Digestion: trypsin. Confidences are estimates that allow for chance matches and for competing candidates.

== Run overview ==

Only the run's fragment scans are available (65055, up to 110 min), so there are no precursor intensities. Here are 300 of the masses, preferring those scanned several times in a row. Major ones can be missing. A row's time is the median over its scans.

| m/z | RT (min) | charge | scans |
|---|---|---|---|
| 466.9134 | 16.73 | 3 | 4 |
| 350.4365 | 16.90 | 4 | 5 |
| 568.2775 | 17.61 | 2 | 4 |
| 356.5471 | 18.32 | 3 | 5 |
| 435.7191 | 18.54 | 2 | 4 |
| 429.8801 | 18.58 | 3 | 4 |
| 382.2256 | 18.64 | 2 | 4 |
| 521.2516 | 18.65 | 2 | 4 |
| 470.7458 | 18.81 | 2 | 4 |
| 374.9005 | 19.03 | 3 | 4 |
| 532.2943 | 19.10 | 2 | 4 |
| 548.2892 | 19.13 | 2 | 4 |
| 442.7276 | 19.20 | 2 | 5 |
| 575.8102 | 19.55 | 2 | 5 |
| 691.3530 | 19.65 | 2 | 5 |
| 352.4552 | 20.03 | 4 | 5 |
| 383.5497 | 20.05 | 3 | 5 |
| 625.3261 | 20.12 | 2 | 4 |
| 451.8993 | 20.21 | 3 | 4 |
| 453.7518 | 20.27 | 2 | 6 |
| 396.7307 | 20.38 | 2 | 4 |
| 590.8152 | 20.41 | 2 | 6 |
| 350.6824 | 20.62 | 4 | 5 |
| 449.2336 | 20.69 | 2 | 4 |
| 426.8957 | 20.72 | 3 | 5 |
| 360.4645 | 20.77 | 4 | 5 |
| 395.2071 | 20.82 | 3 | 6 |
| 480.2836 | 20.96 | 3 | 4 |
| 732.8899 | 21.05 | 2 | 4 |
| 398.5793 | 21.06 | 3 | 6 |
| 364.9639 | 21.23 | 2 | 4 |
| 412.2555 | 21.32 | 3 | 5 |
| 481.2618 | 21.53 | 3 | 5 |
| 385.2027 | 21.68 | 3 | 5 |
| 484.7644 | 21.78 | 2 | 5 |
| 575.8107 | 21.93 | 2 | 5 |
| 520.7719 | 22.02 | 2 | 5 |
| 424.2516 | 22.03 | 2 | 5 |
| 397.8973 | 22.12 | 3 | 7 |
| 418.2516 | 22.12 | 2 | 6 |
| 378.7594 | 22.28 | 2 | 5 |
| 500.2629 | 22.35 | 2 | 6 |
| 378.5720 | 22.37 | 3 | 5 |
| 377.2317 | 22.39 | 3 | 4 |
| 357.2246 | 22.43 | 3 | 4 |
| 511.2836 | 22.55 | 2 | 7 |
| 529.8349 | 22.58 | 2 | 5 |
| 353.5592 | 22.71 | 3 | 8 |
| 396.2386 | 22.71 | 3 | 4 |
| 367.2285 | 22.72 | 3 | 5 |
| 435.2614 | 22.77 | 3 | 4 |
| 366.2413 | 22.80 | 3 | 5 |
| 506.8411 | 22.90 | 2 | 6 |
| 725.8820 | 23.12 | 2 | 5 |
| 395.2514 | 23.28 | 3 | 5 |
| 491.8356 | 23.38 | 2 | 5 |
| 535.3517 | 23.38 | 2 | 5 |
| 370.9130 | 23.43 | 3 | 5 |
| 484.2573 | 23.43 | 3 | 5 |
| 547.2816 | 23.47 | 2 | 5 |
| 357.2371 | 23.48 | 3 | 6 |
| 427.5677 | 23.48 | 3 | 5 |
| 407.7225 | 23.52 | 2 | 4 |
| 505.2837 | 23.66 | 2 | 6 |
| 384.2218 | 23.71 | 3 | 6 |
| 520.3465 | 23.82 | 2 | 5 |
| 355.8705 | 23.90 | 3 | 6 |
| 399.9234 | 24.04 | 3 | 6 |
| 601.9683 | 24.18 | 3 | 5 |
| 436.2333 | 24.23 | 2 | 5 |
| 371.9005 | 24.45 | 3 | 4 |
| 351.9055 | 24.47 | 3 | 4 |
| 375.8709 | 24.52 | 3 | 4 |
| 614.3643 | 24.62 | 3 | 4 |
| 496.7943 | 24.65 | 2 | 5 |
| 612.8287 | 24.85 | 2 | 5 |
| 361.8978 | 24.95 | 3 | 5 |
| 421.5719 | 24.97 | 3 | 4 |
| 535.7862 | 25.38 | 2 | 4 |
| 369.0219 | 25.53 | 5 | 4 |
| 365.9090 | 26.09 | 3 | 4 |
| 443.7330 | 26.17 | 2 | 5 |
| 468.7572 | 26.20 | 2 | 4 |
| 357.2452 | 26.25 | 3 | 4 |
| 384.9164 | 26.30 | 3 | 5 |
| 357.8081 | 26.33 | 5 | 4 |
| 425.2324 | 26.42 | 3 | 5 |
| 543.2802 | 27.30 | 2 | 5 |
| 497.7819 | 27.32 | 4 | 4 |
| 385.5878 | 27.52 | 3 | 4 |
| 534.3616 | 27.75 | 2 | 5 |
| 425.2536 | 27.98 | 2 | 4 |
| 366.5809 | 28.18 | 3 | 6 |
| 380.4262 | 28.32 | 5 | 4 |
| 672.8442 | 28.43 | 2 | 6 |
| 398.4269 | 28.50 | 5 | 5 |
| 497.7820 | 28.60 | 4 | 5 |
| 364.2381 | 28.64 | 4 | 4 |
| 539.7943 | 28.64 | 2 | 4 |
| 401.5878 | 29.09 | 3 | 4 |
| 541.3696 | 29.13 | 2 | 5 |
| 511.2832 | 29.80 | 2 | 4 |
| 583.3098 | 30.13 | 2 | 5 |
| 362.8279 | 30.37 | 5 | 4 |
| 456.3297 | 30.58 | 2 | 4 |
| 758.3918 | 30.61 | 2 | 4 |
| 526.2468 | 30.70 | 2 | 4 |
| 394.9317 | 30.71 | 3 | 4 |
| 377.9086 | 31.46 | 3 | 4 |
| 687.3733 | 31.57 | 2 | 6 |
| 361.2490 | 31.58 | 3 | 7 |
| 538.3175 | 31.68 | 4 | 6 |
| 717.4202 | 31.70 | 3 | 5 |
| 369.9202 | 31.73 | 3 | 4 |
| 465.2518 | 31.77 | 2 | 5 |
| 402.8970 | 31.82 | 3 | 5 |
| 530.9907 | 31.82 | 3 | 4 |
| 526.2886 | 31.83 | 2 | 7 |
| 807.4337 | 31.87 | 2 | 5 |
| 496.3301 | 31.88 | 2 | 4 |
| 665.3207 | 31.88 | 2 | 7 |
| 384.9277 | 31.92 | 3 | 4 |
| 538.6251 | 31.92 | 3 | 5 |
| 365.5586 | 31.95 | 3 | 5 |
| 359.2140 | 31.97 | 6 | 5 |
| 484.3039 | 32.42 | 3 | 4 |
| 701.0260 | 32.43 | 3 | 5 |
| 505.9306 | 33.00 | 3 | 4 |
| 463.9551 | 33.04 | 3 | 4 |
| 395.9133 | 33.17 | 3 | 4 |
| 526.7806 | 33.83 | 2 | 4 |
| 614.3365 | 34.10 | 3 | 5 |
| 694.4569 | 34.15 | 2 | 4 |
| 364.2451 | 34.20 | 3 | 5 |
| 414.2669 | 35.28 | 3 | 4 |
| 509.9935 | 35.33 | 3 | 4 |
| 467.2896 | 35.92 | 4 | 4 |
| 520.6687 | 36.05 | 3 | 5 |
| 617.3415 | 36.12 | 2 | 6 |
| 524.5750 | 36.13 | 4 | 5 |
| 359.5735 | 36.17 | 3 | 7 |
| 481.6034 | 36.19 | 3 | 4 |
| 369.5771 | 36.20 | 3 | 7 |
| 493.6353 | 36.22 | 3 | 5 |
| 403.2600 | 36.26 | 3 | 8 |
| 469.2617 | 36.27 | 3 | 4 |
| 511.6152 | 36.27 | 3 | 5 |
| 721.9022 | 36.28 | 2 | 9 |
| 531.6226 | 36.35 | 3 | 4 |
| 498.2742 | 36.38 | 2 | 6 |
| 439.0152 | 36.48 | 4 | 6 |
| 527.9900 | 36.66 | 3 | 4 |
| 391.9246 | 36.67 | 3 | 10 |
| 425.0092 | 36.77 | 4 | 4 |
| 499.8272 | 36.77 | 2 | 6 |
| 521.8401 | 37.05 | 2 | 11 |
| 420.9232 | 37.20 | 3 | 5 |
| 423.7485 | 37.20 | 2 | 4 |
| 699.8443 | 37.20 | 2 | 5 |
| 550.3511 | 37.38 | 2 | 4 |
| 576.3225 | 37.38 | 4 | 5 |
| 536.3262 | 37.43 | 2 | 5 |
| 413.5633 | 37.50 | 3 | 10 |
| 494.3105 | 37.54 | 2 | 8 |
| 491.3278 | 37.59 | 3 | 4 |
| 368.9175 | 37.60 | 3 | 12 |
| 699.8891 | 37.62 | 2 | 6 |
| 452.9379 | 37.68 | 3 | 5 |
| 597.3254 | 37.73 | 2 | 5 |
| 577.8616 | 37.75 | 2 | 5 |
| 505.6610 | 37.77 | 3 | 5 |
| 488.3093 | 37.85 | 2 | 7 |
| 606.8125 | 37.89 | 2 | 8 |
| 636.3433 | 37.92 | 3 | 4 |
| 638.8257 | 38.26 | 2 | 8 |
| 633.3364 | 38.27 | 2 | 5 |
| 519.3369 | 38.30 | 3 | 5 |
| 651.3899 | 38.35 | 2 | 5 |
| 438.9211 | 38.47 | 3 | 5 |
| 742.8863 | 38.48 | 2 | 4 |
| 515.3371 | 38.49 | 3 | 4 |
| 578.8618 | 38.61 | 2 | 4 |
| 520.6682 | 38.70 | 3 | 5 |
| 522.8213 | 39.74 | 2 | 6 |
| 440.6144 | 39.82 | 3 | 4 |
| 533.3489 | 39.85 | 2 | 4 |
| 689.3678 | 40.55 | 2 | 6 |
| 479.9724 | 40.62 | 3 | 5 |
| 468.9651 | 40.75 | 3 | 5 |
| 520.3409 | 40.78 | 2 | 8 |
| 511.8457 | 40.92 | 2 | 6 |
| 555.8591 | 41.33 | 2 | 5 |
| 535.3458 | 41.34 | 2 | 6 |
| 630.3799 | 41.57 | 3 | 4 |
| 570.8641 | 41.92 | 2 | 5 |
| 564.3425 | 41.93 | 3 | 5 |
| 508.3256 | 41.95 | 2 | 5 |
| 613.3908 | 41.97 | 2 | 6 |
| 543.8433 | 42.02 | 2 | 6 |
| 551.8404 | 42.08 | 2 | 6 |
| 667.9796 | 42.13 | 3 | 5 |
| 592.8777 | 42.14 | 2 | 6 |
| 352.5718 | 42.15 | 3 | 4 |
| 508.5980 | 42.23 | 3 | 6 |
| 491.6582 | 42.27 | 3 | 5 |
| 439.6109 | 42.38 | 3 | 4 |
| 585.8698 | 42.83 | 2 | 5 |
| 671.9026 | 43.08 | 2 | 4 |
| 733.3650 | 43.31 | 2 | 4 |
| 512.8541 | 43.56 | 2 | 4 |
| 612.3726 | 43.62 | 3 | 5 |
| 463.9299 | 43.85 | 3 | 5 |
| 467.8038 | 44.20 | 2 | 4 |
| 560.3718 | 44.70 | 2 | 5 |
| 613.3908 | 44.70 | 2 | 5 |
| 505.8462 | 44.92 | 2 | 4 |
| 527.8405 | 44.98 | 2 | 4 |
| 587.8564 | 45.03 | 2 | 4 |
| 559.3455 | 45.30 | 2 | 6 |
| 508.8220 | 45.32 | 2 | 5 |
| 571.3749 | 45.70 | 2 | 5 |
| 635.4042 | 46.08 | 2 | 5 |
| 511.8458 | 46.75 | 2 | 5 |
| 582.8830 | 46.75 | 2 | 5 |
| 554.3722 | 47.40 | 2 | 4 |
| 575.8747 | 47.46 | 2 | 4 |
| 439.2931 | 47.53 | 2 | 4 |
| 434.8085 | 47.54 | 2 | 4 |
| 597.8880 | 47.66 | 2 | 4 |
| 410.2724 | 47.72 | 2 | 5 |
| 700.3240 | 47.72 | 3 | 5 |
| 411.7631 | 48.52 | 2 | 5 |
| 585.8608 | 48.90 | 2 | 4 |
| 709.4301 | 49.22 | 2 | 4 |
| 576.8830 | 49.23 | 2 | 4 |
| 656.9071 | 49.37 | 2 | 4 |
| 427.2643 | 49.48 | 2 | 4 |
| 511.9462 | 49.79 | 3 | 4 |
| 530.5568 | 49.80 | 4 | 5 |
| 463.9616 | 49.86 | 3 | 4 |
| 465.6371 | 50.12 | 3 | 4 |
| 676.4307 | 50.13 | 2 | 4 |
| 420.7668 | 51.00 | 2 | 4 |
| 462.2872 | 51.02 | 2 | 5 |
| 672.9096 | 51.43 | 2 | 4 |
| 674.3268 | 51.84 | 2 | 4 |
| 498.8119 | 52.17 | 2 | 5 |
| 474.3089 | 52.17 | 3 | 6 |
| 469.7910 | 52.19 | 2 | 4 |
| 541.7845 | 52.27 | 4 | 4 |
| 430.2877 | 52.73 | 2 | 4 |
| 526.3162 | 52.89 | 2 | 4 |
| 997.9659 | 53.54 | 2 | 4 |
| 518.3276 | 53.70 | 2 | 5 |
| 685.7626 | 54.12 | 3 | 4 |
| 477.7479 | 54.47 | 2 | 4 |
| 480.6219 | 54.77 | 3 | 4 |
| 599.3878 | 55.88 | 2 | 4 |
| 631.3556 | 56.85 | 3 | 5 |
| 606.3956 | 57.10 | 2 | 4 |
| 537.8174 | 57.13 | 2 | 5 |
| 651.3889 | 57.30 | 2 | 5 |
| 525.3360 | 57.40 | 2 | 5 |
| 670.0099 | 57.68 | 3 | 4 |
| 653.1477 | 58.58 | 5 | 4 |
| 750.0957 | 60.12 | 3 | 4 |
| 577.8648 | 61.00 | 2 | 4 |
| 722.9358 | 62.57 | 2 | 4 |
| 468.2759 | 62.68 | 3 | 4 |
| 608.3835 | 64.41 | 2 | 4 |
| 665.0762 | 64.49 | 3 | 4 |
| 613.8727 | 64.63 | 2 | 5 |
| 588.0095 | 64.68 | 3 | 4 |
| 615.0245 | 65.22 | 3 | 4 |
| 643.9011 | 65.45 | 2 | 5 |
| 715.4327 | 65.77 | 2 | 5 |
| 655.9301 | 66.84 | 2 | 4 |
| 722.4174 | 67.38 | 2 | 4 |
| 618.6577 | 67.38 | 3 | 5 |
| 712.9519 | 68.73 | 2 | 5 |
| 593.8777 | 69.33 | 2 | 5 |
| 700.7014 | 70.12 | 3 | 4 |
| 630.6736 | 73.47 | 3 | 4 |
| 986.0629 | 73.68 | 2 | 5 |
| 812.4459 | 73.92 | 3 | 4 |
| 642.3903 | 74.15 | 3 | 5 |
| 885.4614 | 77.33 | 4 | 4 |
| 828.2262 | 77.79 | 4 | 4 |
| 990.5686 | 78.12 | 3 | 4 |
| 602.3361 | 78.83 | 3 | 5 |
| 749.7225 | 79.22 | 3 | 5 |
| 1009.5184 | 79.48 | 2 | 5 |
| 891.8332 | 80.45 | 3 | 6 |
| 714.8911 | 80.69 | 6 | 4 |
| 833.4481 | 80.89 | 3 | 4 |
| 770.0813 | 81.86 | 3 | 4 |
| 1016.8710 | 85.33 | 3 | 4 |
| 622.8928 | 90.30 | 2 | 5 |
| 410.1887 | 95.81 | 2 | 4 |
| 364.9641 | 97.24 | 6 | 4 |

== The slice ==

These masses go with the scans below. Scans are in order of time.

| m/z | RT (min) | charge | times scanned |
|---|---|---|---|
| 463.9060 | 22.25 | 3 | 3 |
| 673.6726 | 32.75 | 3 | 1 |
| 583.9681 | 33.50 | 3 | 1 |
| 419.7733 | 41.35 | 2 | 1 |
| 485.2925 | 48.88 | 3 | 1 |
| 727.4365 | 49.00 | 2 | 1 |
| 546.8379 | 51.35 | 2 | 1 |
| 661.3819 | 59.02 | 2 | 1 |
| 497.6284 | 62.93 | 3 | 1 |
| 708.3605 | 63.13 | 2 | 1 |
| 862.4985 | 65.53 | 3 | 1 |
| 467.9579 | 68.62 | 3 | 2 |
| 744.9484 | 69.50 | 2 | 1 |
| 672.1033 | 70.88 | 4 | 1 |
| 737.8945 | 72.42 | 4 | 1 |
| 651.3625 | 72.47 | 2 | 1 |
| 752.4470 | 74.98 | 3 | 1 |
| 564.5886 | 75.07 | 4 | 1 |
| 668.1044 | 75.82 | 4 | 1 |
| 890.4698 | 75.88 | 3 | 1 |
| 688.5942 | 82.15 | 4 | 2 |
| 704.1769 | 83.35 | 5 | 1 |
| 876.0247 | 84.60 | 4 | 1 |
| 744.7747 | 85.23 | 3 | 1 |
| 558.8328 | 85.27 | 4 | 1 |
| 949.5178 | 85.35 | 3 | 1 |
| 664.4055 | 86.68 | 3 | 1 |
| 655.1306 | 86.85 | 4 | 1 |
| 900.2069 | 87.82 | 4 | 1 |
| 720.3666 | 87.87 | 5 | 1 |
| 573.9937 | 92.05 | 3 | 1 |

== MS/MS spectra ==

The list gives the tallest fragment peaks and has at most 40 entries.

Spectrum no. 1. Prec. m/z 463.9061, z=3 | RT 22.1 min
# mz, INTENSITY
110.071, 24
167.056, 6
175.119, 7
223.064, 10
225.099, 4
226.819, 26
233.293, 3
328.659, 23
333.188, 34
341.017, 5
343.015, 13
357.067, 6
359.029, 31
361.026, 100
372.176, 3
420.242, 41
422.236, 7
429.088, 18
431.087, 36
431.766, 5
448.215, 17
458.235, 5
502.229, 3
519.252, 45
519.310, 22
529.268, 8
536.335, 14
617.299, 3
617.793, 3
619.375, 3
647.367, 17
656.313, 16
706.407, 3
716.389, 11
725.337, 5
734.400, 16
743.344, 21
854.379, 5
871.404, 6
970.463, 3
Possible sequences: {"(tmtpro)-DVQSHADASR": 0.99}
Peak annotations: y1 = 175.12; y3 = 333.19; y4 = 448.22; y5 = 519.25; y6 = 656.31; y6++ = 328.66; y7 = 743.34; y7++ = 372.18; y8 = 871.40; y9 = 970.46; b1 = 420.24; b2 = 519.31; b3 = 647.37; b4 = 734.40; b7++ = 529.27; y5-NH3 = 502.23; y7-H2O = 725.34; y8-NH3 = 854.38; b4-H2O = 716.39; a3 = 619.38; a4 = 706.41; parent-NH3+++ = 458.24; int SH = 225.10; H immonium = 110.07

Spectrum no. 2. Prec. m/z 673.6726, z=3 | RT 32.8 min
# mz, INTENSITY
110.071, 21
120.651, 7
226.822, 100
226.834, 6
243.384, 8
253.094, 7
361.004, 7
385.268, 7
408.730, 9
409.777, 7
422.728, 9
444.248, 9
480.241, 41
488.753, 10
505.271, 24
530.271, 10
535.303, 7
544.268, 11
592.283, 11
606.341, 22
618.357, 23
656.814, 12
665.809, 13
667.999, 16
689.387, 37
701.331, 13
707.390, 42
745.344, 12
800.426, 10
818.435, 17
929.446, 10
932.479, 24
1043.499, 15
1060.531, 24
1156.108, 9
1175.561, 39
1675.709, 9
Possible sequences: {"(tmtpro)-TEATHDQNEALTTGAR": 0.99}
Peak annotations: y5 = 505.27; y6 = 618.36; y7 = 689.39; y8 = 818.44; y9 = 932.48; y10 = 1060.53; y11 = 1175.56; y12++ = 656.81; b2 = 535.30; b3 = 606.34; b4 = 707.39; b5++ = 422.73; b6++ = 480.24; b7++ = 544.27; b9++ = 665.81; b10++ = 701.33; y8-H2O = 800.43; y10-NH3 = 1043.50; b8-H2O++ = 592.28; parent-NH3+++ = 668.00; int HD = 253.09; H immonium = 110.07

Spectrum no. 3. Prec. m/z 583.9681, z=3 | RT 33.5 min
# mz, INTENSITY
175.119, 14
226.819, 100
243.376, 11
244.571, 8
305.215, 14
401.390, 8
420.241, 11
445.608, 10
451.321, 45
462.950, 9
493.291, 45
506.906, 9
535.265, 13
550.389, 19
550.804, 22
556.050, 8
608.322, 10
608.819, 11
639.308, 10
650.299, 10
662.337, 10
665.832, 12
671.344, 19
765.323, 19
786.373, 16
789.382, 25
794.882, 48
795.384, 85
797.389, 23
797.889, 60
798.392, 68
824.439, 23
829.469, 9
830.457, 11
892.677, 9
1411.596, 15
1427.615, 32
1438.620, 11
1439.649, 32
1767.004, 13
Possible sequences: {"(tmtpro)-DDDDGK(tmtpro)SYAR": 0.99}
Peak annotations: y1 = 175.12; y6++ = 493.29; y7++ = 550.80; y8++ = 608.32; y9++ = 665.83; b1 = 420.24; b2 = 535.27; b3 = 650.30; b4 = 765.32; b7++ = 671.34; b7-H2O++ = 662.34; whole tag = 305.22; y8++ iso1 = 608.82

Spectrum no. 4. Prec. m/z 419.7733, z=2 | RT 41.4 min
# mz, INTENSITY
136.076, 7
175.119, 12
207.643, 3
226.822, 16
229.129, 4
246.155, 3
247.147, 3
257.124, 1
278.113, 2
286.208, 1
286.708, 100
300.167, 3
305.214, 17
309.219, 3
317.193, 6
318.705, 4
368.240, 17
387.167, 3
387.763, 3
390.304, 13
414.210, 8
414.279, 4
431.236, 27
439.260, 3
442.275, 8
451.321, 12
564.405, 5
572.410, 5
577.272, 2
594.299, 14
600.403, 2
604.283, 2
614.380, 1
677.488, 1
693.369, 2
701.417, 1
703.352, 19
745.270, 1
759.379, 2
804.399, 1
Possible sequences: no peptide assigned

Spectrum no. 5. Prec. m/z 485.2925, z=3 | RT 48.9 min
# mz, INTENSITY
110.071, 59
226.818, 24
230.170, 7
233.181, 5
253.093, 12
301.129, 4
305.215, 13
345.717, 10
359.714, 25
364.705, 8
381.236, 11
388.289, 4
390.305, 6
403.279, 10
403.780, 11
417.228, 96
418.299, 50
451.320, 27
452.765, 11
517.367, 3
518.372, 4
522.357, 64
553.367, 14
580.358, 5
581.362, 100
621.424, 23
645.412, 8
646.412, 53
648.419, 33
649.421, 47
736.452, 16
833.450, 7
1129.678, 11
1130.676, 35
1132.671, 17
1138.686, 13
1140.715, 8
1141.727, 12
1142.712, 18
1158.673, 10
Possible sequences: {"(tmtpro)-LYHDVAK(tmtpro)": 0.99}
Peak annotations: y1 = 451.32; y2 = 522.36; y3 = 621.42; y4 = 736.45; b1 = 418.30; b2 = 581.36; b3++ = 359.71; b4 = 833.45; b4++ = 417.23; a1 = 390.31; a2 = 553.37; int HD = 253.09; int YH = 301.13; H immonium = 110.07; whole tag = 305.22

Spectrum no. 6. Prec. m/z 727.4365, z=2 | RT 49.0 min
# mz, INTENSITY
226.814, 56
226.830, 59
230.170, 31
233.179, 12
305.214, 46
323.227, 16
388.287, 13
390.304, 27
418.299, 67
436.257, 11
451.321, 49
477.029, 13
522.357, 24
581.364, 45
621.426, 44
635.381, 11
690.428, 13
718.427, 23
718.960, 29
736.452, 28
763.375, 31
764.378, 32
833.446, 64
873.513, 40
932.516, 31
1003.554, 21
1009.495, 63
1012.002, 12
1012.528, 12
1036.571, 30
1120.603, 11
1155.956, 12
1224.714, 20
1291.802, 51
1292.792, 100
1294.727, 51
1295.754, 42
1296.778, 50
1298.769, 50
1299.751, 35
The same neutral mass as scan 5, in a different charge state and at about the same time. The peaks in common include scan 5's b1, b2, b4, y1, y2, y3 and y4.
Possible sequences: {"(tmtpro)-LYHDVAK(tmtpro)": 0.99}
Peak annotations: y1 = 451.32; y2 = 522.36; y3 = 621.43; y4 = 736.45; y5 = 873.51; y6 = 1036.57; b1 = 418.30; b2 = 581.36; b3 = 718.43; b4 = 833.45; b5 = 932.52; b6 = 1003.55; a1 = 390.30; a3 = 690.43; whole tag = 305.21

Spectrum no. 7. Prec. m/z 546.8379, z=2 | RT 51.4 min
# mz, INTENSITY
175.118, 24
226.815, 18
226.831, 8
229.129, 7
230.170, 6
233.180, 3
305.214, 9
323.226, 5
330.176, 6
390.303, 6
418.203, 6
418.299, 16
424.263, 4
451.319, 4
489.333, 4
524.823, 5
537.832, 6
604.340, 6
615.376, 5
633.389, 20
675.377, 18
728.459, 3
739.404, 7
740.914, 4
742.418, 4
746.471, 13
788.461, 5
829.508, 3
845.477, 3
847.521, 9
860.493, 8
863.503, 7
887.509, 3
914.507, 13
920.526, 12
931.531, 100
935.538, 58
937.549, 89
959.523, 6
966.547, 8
Possible sequences: {"(tmtpro)-LAGSLTAR": 0.99}
Peak annotations: y1 = 175.12; y6 = 604.34; y7 = 675.38; b1 = 418.30; b2 = 489.33; b4 = 633.39; b5 = 746.47; b6 = 847.52; y2-NH3 = 229.13; y3-NH3 = 330.18; b4-H2O = 615.38; b5-H2O = 728.46; b6-H2O = 829.51; a1 = 390.30; parent-H2O++ = 537.83; whole tag = 305.21

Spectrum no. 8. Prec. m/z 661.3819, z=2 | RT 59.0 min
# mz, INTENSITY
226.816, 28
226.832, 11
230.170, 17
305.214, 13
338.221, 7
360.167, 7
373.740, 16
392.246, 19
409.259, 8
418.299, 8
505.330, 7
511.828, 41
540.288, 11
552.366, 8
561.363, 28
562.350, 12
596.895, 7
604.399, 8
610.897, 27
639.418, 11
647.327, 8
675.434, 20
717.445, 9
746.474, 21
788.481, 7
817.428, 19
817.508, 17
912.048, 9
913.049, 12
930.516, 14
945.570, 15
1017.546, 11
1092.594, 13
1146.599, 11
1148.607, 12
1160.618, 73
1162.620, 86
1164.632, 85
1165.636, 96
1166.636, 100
Possible sequences: {"(tmtpro)-SIGLAAQMAR": 0.99}
Peak annotations: y6 = 647.33; y8 = 817.43; y9 = 930.52; b1 = 392.25; b2 = 505.33; b3 = 562.35; b4 = 675.43; b5 = 746.47; b6 = 817.51; b7 = 945.57; y3-NH3 = 360.17; whole tag = 305.21

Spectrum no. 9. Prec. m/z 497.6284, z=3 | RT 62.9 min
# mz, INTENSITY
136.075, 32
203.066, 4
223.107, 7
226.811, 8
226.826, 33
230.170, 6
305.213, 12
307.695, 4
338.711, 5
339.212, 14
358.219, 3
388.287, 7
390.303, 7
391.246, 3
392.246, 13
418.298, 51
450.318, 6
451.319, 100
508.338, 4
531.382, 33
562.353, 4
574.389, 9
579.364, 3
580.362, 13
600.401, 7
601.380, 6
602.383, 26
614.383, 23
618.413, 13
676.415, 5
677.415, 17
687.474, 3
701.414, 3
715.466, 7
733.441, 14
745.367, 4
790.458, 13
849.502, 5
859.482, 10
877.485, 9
Possible sequences: {"(tmtpro)-LLSDGSYK(tmtpro)": 0.99}
Peak annotations: y1 = 451.32; y2 = 614.38; y2++ = 307.70; y3 = 701.41; b1 = 418.30; b2 = 531.38; b3 = 618.41; b4 = 733.44; b5 = 790.46; b6 = 877.49; b3-H2O = 600.40; b6-H2O = 859.48; a1 = 390.30; a6 = 849.50; int SD = 203.07; Y immonium = 136.08; whole tag = 305.21

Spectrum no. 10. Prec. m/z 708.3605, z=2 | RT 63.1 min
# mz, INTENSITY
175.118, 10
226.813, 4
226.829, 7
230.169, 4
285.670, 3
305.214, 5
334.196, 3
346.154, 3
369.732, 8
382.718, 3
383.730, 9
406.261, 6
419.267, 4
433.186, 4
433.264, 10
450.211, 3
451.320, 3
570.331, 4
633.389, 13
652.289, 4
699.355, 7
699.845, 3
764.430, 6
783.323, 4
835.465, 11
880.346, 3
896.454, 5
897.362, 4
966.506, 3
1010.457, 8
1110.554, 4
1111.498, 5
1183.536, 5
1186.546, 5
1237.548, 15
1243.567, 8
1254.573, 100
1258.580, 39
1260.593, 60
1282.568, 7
Possible sequences: {"(tmtpro)-TLNMAMSGMR": 0.99}
Peak annotations: y1 = 175.12; y4 = 450.21; y6 = 652.29; y7 = 783.32; y9 = 1010.46; b1 = 406.26; b3 = 633.39; b4 = 764.43; b5 = 835.47; b6 = 966.51; b8 = 1110.55; y3-NH3 = 346.15; y4-NH3 = 433.19; y8-NH3 = 880.35; parent-H2O++ = 699.36; parent-NH3++ = 699.85; whole tag = 305.21

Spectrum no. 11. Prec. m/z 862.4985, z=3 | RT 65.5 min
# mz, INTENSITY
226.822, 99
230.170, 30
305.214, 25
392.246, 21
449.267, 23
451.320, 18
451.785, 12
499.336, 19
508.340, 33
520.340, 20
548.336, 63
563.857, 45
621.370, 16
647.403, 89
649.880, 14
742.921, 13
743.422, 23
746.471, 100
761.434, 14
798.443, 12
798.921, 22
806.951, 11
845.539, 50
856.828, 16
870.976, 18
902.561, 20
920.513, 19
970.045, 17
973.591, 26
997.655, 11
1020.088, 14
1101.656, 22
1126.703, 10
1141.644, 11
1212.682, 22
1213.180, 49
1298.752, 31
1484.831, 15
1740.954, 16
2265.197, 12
Possible sequences: {"(tmtpro)-SGVVVVGAQWGDEGK(tmtpro)GK(tmtpro)": 0.99}
Peak annotations: y1 = 451.32; y2 = 508.34; y4 = 997.66; y4++ = 499.34; y5 = 1126.70; y5++ = 563.86; y6++ = 621.37; y7 = 1298.75; y7++ = 649.88; y8 = 1484.83; y8++ = 742.92; y9++ = 806.95; y11 = 1740.95; y11++ = 870.98; y12++ = 920.51; y13++ = 970.05; b1 = 392.25; b2 = 449.27; b3 = 548.34; b4 = 647.40; b5 = 746.47; b6 = 845.54; b7 = 902.56; b8 = 973.59; b9 = 1101.66; y9-NH3++ = 798.44; a3 = 520.34; parent-NH3+++ = 856.83; whole tag = 305.21; y8++ iso1 = 743.42

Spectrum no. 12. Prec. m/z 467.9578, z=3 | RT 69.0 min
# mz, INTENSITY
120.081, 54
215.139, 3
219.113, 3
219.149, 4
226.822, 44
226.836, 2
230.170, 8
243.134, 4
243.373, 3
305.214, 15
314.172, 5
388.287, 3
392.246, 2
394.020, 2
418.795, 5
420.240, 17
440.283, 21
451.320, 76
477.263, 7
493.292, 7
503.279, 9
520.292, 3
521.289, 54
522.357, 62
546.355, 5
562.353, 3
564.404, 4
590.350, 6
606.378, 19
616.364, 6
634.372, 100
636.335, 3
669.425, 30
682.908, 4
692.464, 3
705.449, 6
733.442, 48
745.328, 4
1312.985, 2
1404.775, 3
Possible sequences: {"(tmtpro)-DTLVFAK(tmtpro)": 0.98}
Peak annotations: y1 = 451.32; y2 = 522.36; y3 = 669.43; b1 = 420.24; b2 = 521.29; b3 = 634.37; b4 = 733.44; b2-H2O = 503.28; b3-H2O = 616.36; a1 = 392.25; a2 = 493.29; a3 = 606.38; a4 = 705.45; int TL = 215.14; int FA = 219.11; F immonium = 120.08; whole tag = 305.21

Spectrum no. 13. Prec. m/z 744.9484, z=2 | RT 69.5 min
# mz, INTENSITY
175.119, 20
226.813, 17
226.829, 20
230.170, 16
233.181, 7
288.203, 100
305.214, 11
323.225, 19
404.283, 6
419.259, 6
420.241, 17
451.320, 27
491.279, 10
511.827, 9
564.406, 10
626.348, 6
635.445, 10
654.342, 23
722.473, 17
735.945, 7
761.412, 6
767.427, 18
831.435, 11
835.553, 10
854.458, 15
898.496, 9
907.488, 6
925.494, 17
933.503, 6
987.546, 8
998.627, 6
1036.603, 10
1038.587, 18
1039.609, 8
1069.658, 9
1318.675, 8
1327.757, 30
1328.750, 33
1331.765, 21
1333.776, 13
Possible sequences: {"(tmtpro)-DAYLSALK(tmtpro)": 0.99}
Peak annotations: y1 = 451.32; y2 = 564.41; y3 = 635.45; y4 = 722.47; y5 = 835.55; y6 = 998.63; y7 = 1069.66; b1 = 420.24; b2 = 491.28; b3 = 654.34; b4 = 767.43; b5 = 854.46; b6 = 925.49; b7 = 1038.59; b6-H2O = 907.49; a3 = 626.35; parent-H2O++ = 735.95; whole tag = 305.21

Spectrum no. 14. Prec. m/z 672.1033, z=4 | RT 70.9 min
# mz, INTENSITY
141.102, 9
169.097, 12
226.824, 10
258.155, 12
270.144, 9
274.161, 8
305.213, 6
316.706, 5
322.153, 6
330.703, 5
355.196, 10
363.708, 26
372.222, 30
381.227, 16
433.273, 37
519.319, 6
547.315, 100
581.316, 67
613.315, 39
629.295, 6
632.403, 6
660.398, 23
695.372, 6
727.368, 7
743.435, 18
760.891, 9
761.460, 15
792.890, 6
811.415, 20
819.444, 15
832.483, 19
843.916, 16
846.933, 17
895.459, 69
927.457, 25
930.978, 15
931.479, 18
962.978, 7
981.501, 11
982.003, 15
Possible sequences: {"(tmtpro)-QNLTAPATMIDWRPVVHEM(ox)R": 0.90}
Peak annotations: y2 = 322.15; y9++ = 613.32; y11++ = 727.37; y12++ = 792.89; y15++ = 927.46; y16++ = 962.98; b1 = 433.27; b2 = 547.32; b3 = 660.40; b5 = 832.48; y2-CH4SO = 258.16; y7-CH4SO = 819.44; y9-CH4SO++ = 581.32; y11-CH4SO++ = 695.37; y12-CH4SO++ = 760.89; y15-CH4SO++ = 895.46; y16-CH4SO++ = 930.98; b4-H2O = 743.44; a2 = 519.32; a3 = 632.40; int AP-CO = 141.10; int AP = 169.10; int TAP = 270.14; int PATMID = 629.30; whole tag = 305.21; y16-CH4SO++ iso1 = 931.48

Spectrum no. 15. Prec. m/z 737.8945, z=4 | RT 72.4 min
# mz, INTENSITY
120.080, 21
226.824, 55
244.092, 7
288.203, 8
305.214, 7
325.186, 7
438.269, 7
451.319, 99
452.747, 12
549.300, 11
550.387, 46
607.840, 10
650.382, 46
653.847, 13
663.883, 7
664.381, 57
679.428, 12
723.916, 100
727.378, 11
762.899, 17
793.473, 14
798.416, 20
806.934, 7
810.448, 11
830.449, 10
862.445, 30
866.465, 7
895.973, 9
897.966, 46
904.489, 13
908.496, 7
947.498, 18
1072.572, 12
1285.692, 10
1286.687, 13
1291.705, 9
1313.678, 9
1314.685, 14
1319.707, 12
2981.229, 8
Possible sequences: {"(tmtpro)-PM(ox)INQPAPHFAAQAVFDGGEVK(tmtpro)": 0.99}
Peak annotations: y1 = 451.32; y2 = 550.39; y3 = 679.43; y5 = 793.47; y6 = 908.50; b2 = 549.30; b5 = 904.49; b7 = 1072.57; b9++ = 653.85; b10++ = 727.38; b11++ = 762.90; b12++ = 798.42; b13++ = 862.45; b14++ = 897.97; b15++ = 947.50; int GGE = 244.09; F immonium = 120.08; whole tag = 305.21

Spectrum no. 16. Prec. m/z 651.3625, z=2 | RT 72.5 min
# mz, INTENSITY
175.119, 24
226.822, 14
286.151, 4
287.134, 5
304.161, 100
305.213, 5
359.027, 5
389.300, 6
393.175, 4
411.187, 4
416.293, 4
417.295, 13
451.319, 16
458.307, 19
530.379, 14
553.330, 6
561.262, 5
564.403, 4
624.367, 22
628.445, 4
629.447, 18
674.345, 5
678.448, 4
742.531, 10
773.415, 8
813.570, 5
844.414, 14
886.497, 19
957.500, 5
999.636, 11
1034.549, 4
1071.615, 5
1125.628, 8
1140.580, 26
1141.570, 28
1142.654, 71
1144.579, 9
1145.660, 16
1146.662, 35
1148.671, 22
Possible sequences: {"(tmtpro)-NYFDLVAR": 0.90}
Peak annotations: y1 = 175.12; y4 = 458.31; b4 = 844.41; b5 = 957.50; whole tag = 305.21

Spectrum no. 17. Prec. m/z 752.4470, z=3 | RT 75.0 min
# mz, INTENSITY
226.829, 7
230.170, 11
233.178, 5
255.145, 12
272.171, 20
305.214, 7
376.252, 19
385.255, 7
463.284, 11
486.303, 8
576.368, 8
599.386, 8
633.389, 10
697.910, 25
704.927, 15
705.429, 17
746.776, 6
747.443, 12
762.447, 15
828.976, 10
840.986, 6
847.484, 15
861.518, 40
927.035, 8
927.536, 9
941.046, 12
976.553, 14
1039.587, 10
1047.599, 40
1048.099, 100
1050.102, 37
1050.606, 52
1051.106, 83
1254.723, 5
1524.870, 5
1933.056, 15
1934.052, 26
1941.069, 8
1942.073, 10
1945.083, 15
Possible sequences: {"(tmtpro)-ASLGVDK(tmtpro)DVYLTIPR": 0.99}
Peak annotations: y2 = 272.17; y3 = 385.26; y4 = 486.30; y5 = 599.39; y6 = 762.45; y7 = 861.52; y8 = 976.55; y9++ = 704.93; b1 = 376.25; b2 = 463.28; b3 = 576.37; b4 = 633.39; b6 = 847.48; b8++ = 697.91; b9++ = 747.44; b10++ = 828.98; y2-NH3 = 255.15; b12-H2O++ = 927.04; b12-NH3++ = 927.54; parent-NH3+++ = 746.78; whole tag = 305.21; y9++ iso1 = 705.43

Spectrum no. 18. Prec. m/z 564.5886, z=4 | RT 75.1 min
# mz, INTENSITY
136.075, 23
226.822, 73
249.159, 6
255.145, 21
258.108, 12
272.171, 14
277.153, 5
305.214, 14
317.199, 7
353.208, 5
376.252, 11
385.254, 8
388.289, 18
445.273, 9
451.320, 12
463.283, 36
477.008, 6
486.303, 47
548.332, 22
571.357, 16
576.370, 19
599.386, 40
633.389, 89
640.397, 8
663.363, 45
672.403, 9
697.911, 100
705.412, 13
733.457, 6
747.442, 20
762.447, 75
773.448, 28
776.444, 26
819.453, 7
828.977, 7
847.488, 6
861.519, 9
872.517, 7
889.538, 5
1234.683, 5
The same neutral mass as scan 17, at another charge and at about the same time. Recurring here: scan 17's b9++, b10++, y2, y3, y4, y5, y6 and y7.
Possible sequences: {"(tmtpro)-ASLGVDK(tmtpro)DVYLTIPR": 0.99}
Peak annotations: y2 = 272.17; y3 = 385.25; y4 = 486.30; y5 = 599.39; y6 = 762.45; y7 = 861.52; b1 = 376.25; b2 = 463.28; b3 = 576.37; b4 = 633.39; b6 = 847.49; b7++ = 640.40; b8++ = 697.91; b9++ = 747.44; b10++ = 828.98; y2-NH3 = 255.15; b2-H2O = 445.27; int YL-CO = 249.16; int YL = 277.15; int DK(tmtpro) = 548.33; int DK(tmtpro)D = 663.36; Y immonium = 136.08; whole tag = 305.21

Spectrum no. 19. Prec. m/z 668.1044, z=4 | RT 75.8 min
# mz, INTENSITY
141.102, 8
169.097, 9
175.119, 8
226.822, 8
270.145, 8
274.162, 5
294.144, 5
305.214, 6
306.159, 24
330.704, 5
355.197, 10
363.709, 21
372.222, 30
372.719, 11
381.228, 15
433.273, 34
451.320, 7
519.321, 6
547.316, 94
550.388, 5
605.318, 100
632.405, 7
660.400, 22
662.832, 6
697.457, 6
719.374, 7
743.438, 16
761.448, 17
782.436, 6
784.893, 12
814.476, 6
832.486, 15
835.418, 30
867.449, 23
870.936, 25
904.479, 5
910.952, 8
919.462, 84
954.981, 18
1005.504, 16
Relative to scan 14, the neutral mass is about 16.00 Da lighter. Shared peaks include that scan's b1, b2, b3 and b5. Shifted by that mass, divided by the ion's charge: scan 14's y2 to 306.16, y9++ to 605.32, y11++ to 719.37, y12++ to 784.89, y15++ to 919.46.
Possible sequences: {"(tmtpro)-QNLTAPATMIDWRPVVHEMR": 0.99}
Peak annotations: y1 = 175.12; y2 = 306.16; y7 = 867.45; y9++ = 605.32; y10++ = 662.83; y11++ = 719.37; y12++ = 784.89; y13++ = 835.42; y14++ = 870.94; y15++ = 919.46; y16++ = 954.98; y17++ = 1005.50; b1 = 433.27; b2 = 547.32; b3 = 660.40; b4 = 761.45; b5 = 832.49; y15-NH3++ = 910.95; b4-H2O = 743.44; b5-H2O = 814.48; a2 = 519.32; a3 = 632.41; int AP-CO = 141.10; int AP = 169.10; int TAP = 270.15; whole tag = 305.21

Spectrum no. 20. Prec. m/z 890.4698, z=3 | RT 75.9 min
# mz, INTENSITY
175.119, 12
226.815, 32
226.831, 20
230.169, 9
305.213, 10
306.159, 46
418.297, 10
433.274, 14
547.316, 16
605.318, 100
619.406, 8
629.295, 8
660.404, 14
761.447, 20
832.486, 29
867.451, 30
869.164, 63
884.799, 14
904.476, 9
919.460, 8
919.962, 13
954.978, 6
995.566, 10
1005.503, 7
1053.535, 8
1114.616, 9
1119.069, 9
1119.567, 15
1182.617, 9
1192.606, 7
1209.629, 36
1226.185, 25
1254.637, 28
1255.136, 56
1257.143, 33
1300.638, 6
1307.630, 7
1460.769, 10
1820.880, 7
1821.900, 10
Same neutral mass as scan 19, in a different charge state and at about the same time. Shared peaks include that scan's b5, y1, y2, y7, y9++, y15++, y16++ and y17++.
Possible sequences: {"(tmtpro)-QNLTAPATMIDWRPVVHEMR": 0.90}
Peak annotations: y1 = 175.12; y2 = 306.16; y7 = 867.45; y9 = 1209.63; y9++ = 605.32; y15++ = 919.46; y16++ = 954.98; y17++ = 1005.50; y19++ = 1119.07; b1 = 433.27; b2 = 547.32; b3 = 660.40; b4 = 761.45; b5 = 832.49; b11 = 1460.77; b18++ = 1182.62; y9-NH3 = 1192.61; y10-NH3 = 1307.63; y15-NH3 = 1820.88; y18-NH3++ = 1053.54; parent-NH3+++ = 884.80; int PATMID = 629.30; whole tag = 305.21; y15++ iso1 = 919.96; y19++ iso1 = 1119.57

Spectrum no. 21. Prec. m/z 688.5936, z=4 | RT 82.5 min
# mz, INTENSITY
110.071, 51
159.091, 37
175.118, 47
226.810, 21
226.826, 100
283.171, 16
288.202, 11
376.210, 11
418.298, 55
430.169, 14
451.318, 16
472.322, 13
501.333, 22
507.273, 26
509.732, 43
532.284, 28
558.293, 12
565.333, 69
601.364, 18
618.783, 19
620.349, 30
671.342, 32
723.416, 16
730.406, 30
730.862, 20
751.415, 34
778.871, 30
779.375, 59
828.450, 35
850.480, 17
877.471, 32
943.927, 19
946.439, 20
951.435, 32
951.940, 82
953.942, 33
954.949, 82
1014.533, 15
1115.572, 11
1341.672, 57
Possible sequences: {"(tmtpro)-IM(ox)WVMYEHPETHFEELALR": 0.99}
Peak annotations: y1 = 175.12; y2 = 288.20; y4 = 472.32; y5 = 601.36; y6 = 730.41; y7 = 877.47; y8 = 1014.53; y9 = 1115.57; y9++ = 558.29; y11 = 1341.67; y11++ = 671.34; y15++ = 951.44; b1 = 418.30; b2 = 565.33; b3 = 751.42; b4 = 850.48; y12-H2O++ = 730.86; b2-CH4SO = 501.33; a3 = 723.42; int YEH = 430.17; H immonium = 110.07; W immonium = 159.09

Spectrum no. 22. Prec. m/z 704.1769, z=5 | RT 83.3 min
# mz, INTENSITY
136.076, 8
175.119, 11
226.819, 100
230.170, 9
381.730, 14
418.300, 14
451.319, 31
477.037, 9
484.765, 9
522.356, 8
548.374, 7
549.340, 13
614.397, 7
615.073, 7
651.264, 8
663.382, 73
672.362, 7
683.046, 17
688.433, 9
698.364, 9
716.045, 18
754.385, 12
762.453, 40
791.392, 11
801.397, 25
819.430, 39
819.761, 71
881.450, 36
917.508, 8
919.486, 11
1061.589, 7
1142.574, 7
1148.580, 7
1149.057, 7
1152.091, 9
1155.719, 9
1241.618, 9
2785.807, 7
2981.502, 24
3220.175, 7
Possible sequences: {"(tmtpro)-IMNVLGEPVDMK(tmtpro)GEIGEEERWAIHR": 0.90}
Peak annotations: y1 = 175.12; y11++ = 698.36; y13++ = 791.39; y18+++ = 819.43; y20+++ = 881.45; b1 = 418.30; b2 = 549.34; b3 = 663.38; b4 = 762.45; y18+++ iso1 = 819.76

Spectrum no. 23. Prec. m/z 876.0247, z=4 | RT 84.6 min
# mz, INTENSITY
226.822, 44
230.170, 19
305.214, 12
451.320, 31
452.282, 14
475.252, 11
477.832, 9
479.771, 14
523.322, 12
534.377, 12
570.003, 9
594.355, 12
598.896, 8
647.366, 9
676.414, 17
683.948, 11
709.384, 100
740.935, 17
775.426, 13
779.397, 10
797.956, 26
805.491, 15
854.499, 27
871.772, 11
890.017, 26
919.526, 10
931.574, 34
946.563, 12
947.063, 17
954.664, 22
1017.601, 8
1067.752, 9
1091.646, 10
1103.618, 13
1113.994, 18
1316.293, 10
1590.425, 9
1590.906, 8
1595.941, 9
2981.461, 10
Possible sequences: {"(tmtpro)-FAADPIK(tmtpro)ENIAINEAVEIAK(tmtpro)K(tmtpro)": 0.99}
Peak annotations: y1 = 451.32; y3 = 954.66; y3++ = 477.83; y4 = 1067.75; y4++ = 534.38; y5++ = 598.90; y7++ = 683.95; y9++ = 805.49; y17+++ = 931.57; b1 = 452.28; b2 = 523.32; b3 = 594.36; b4 = 709.38; b6 = 919.53; b7++ = 676.41; b8++ = 740.94; b9++ = 797.96; b10++ = 854.50; b11++ = 890.02; b12++ = 946.56; b15++ = 1103.62; b20+++ = 1017.60; parent-NH3++++ = 871.77; whole tag = 305.21; b12++ iso1 = 947.06

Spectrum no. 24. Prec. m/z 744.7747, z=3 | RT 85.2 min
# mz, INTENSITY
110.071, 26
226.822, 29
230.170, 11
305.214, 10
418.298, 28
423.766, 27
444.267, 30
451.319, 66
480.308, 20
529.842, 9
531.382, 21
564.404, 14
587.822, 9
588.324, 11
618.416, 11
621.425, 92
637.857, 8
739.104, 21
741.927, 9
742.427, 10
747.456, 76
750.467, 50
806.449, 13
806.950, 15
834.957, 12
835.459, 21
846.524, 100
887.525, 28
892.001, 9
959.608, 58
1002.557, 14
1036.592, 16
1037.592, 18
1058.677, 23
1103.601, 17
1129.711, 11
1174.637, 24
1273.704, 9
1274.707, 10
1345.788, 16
Possible sequences: {"(tmtpro)-LLSEVIVATDHEGIK(tmtpro)": 0.99}
Peak annotations: y1 = 451.32; y2 = 564.40; y3 = 621.43; y4 = 750.47; y5 = 887.53; y5++ = 444.27; y6 = 1002.56; y7 = 1103.60; y8 = 1174.64; y8++ = 587.82; y9 = 1273.70; b1 = 418.30; b2 = 531.38; b3 = 618.42; b4 = 747.46; b5 = 846.52; b6 = 959.61; b7 = 1058.68; b8 = 1129.71; b10 = 1345.79; b11++ = 741.93; b12++ = 806.45; b13++ = 834.96; parent-NH3+++ = 739.10; H immonium = 110.07; whole tag = 305.21; y8++ iso1 = 588.32; b11++ iso1 = 742.43; b12++ iso1 = 806.95; b13++ iso1 = 835.46; y9 iso1 = 1274.71

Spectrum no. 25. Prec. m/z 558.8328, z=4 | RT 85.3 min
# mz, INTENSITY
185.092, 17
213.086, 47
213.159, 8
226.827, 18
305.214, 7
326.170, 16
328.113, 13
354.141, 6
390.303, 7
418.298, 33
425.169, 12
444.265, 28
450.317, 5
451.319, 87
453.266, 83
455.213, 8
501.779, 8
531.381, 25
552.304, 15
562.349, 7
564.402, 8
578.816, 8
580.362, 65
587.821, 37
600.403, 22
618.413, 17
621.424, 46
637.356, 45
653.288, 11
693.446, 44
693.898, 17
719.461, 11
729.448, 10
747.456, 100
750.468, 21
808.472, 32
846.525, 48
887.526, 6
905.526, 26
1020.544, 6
The same neutral mass as scan 24, at another charge and at about the same time. Recurring here: that scan's b5, y1, y2, y3, y4, y5, y5++ and y8++.
Possible sequences: {"(tmtpro)-LLSEVIVATDHEGIK(tmtpro)": 0.99}
Peak annotations: y1 = 451.32; y2 = 564.40; y3 = 621.42; y4 = 750.47; y5 = 887.53; y5++ = 444.27; y6++ = 501.78; y7++ = 552.30; y8++ = 587.82; y9++ = 637.36; y10++ = 693.90; b1 = 418.30; b2 = 531.38; b3 = 618.41; b4 = 747.46; b5 = 846.53; y8-H2O++ = 578.82; b3-H2O = 600.40; b4-H2O = 729.45; a1 = 390.30; a4 = 719.46; int VI = 213.16; int TDH = 354.14; whole tag = 305.21

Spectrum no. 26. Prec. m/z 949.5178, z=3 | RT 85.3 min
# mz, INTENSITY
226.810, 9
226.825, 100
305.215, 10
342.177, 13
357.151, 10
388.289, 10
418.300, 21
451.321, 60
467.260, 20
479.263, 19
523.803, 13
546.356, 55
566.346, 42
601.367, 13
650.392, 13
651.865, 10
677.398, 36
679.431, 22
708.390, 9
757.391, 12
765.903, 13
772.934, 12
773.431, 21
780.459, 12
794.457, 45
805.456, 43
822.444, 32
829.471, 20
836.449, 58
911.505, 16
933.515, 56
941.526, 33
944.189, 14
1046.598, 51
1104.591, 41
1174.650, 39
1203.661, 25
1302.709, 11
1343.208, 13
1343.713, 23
Possible sequences: {"(tmtpro)-LQMQQLQQNNIVYFDLDK(tmtpro)": 0.99}
Peak annotations: y1 = 451.32; y2 = 566.35; y3 = 679.43; y4 = 794.46; y5 = 941.53; y6 = 1104.59; y7 = 1203.66; b1 = 418.30; b2 = 546.36; b3 = 677.40; b4 = 805.46; b5 = 933.52; b6 = 1046.60; b7 = 1174.65; b8 = 1302.71; int NNI = 342.18; int QNN = 357.15; whole tag = 305.22

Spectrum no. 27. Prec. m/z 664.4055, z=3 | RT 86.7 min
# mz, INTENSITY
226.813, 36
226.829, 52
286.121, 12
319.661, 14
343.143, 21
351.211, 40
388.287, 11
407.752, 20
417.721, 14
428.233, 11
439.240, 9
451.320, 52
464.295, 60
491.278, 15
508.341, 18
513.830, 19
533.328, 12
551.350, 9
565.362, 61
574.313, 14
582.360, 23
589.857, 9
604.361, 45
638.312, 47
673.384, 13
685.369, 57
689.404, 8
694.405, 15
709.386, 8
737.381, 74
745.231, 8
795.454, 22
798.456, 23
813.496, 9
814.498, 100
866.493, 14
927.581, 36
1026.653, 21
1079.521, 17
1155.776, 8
Possible sequences: {"(tmtpro)-LDAPLIVVATQ(deam)GGK(tmtpro)": 0.99}
Peak annotations: y1 = 451.32; y2 = 508.34; y3 = 565.36; y4 = 694.41; y5 = 795.45; y6 = 866.49; b2 = 533.33; b3 = 604.36; b5 = 814.50; b6 = 927.58; b7 = 1026.65

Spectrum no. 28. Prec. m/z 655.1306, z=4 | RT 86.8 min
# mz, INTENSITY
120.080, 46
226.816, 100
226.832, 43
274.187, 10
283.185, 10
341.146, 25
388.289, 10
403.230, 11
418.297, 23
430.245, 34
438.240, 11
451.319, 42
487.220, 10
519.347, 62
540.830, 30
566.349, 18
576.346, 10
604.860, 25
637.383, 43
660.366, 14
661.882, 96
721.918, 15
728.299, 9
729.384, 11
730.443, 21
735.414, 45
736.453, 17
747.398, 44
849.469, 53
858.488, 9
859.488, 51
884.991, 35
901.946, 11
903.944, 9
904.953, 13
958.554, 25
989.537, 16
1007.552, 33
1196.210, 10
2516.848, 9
Possible sequences: {"(tmtpro)-K(tmtpro)VEDAGNFLDALVADK(tmtpro)": 0.99}
Peak annotations: y1 = 451.32; y2 = 566.35; y3 = 637.38; y4 = 736.45; b4++ = 540.83; b5++ = 576.35; b6++ = 604.86; b7++ = 661.88; b8++ = 735.41; b10++ = 849.47; b11++ = 884.99; F immonium = 120.08

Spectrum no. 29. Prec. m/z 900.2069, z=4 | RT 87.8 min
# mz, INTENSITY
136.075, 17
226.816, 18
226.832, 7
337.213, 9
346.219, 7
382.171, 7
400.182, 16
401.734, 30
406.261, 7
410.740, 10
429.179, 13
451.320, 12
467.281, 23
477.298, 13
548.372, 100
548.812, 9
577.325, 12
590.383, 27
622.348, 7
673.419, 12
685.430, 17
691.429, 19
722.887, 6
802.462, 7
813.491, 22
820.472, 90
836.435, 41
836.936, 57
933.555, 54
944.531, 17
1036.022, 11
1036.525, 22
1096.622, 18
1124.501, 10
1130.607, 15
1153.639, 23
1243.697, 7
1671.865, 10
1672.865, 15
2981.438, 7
Possible sequences: {"(tmtpro)-TALTELYGMENPSSQPMAELWMGAHPK(tmtpro)": 0.99}
Peak annotations: y1 = 451.32; y2 = 548.37; y3 = 685.43; y5 = 813.49; y6 = 944.53; y7 = 1130.61; y8 = 1243.70; y8++ = 622.35; y12 = 1671.87; y12++ = 836.44; y16++ = 1036.02; b1 = 406.26; b2 = 477.30; b3 = 590.38; b4 = 691.43; b5 = 820.47; b6 = 933.56; b7 = 1096.62; b8 = 1153.64; b4-H2O = 673.42; b5-H2O = 802.46; int PSSQ = 400.18; int PMAE = 429.18; Y immonium = 136.08; y12++ iso1 = 836.94; y16++ iso1 = 1036.53; y12 iso1 = 1672.87

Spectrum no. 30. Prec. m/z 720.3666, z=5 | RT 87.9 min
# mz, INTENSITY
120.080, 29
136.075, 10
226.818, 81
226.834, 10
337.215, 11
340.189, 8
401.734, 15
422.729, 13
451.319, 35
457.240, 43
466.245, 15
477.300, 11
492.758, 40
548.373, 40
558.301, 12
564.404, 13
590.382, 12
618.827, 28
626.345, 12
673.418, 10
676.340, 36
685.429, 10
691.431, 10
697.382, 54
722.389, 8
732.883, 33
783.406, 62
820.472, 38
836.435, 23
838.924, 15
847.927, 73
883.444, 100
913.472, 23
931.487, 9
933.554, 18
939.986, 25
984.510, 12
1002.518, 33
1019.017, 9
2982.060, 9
Same neutral mass as scan 29, in a different charge state and at about the same time. Shared peaks include scan 29's b3, b4, b5, b6, y1, y2, y3 and y12++.
Possible sequences: {"(tmtpro)-TALTELYGMENPSSQPMAELWMGAHPK(tmtpro)": 0.90}
Peak annotations: y1 = 451.32; y2 = 548.37; y3 = 685.43; y10++ = 722.39; y12++ = 836.44; b2 = 477.30; b3 = 590.38; b4 = 691.43; b5 = 820.47; b6 = 933.55; b4-H2O = 673.42; Y immonium = 136.08
Probably mixed in: (tmtpro)-FSSAFSALAETLDNQEEREK(tmtpro), 4+, precursor 720.88. Ions: b3 = 626.35; b4 = 697.38; b6 = 931.49; b7 = 1002.52

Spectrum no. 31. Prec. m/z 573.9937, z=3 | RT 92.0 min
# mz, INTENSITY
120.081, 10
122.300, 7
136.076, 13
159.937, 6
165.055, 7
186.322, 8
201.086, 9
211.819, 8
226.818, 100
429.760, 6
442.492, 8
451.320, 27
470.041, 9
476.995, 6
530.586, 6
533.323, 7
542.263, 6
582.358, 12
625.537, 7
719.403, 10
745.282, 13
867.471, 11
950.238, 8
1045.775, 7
Possible sequences: not identified

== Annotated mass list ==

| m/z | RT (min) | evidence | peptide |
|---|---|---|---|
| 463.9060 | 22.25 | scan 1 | (tmtpro)-DVQSHADASR |
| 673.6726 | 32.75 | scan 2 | (tmtpro)-TEATHDQNEALTTGAR |
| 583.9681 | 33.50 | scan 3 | (tmtpro)-DDDDGK(tmtpro)SYAR |
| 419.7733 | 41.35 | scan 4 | unknown |
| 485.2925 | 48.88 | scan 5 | (tmtpro)-LYHDVAK(tmtpro) |
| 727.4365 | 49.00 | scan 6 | (tmtpro)-LYHDVAK(tmtpro) |
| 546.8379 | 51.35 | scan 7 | (tmtpro)-LAGSLTAR |
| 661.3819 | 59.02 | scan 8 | (tmtpro)-SIGLAAQMAR |
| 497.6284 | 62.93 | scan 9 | (tmtpro)-LLSDGSYK(tmtpro) |
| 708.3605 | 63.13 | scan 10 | (tmtpro)-TLNMAMSGMR |
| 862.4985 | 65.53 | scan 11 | (tmtpro)-SGVVVVGAQWGDEGK(tmtpro)GK(tmtpro) |
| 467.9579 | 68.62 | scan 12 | (tmtpro)-DTLVFAK(tmtpro) |
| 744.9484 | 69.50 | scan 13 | (tmtpro)-DAYLSALK(tmtpro) |
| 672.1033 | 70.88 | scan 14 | (tmtpro)-QNLTAPATMIDWRPVVHEM(ox)R |
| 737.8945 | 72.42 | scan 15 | (tmtpro)-PM(ox)INQPAPHFAAQAVFDGGEVK(tmtpro) |
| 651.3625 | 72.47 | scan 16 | (tmtpro)-NYFDLVAR |
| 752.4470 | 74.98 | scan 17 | (tmtpro)-ASLGVDK(tmtpro)DVYLTIPR |
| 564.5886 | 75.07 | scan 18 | (tmtpro)-ASLGVDK(tmtpro)DVYLTIPR |
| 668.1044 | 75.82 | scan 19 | (tmtpro)-QNLTAPATMIDWRPVVHEMR |
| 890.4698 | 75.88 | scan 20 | (tmtpro)-QNLTAPATMIDWRPVVHEMR |
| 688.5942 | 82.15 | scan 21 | (tmtpro)-IM(ox)WVMYEHPETHFEELALR |
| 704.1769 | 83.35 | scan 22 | (tmtpro)-IMNVLGEPVDMK(tmtpro)GEIGEEERWAIHR |
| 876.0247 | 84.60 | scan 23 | (tmtpro)-FAADPIK(tmtpro)ENIAINEAVEIAK(tmtpro)K(tmtpro) |
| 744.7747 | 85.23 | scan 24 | (tmtpro)-LLSEVIVATDHEGIK(tmtpro) |
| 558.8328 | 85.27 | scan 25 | (tmtpro)-LLSEVIVATDHEGIK(tmtpro) |
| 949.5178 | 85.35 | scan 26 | (tmtpro)-LQMQQLQQNNIVYFDLDK(tmtpro) |
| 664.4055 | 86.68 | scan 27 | (tmtpro)-LDAPLIVVATQ(deam)GGK(tmtpro) |
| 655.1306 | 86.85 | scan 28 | (tmtpro)-K(tmtpro)VEDAGNFLDALVADK(tmtpro) |
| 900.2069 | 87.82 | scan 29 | (tmtpro)-TALTELYGMENPSSQPMAELWMGAHPK(tmtpro) |
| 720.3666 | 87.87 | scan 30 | (tmtpro)-TALTELYGMENPSSQPMAELWMGAHPK(tmtpro) |
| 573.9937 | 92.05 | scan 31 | unknown |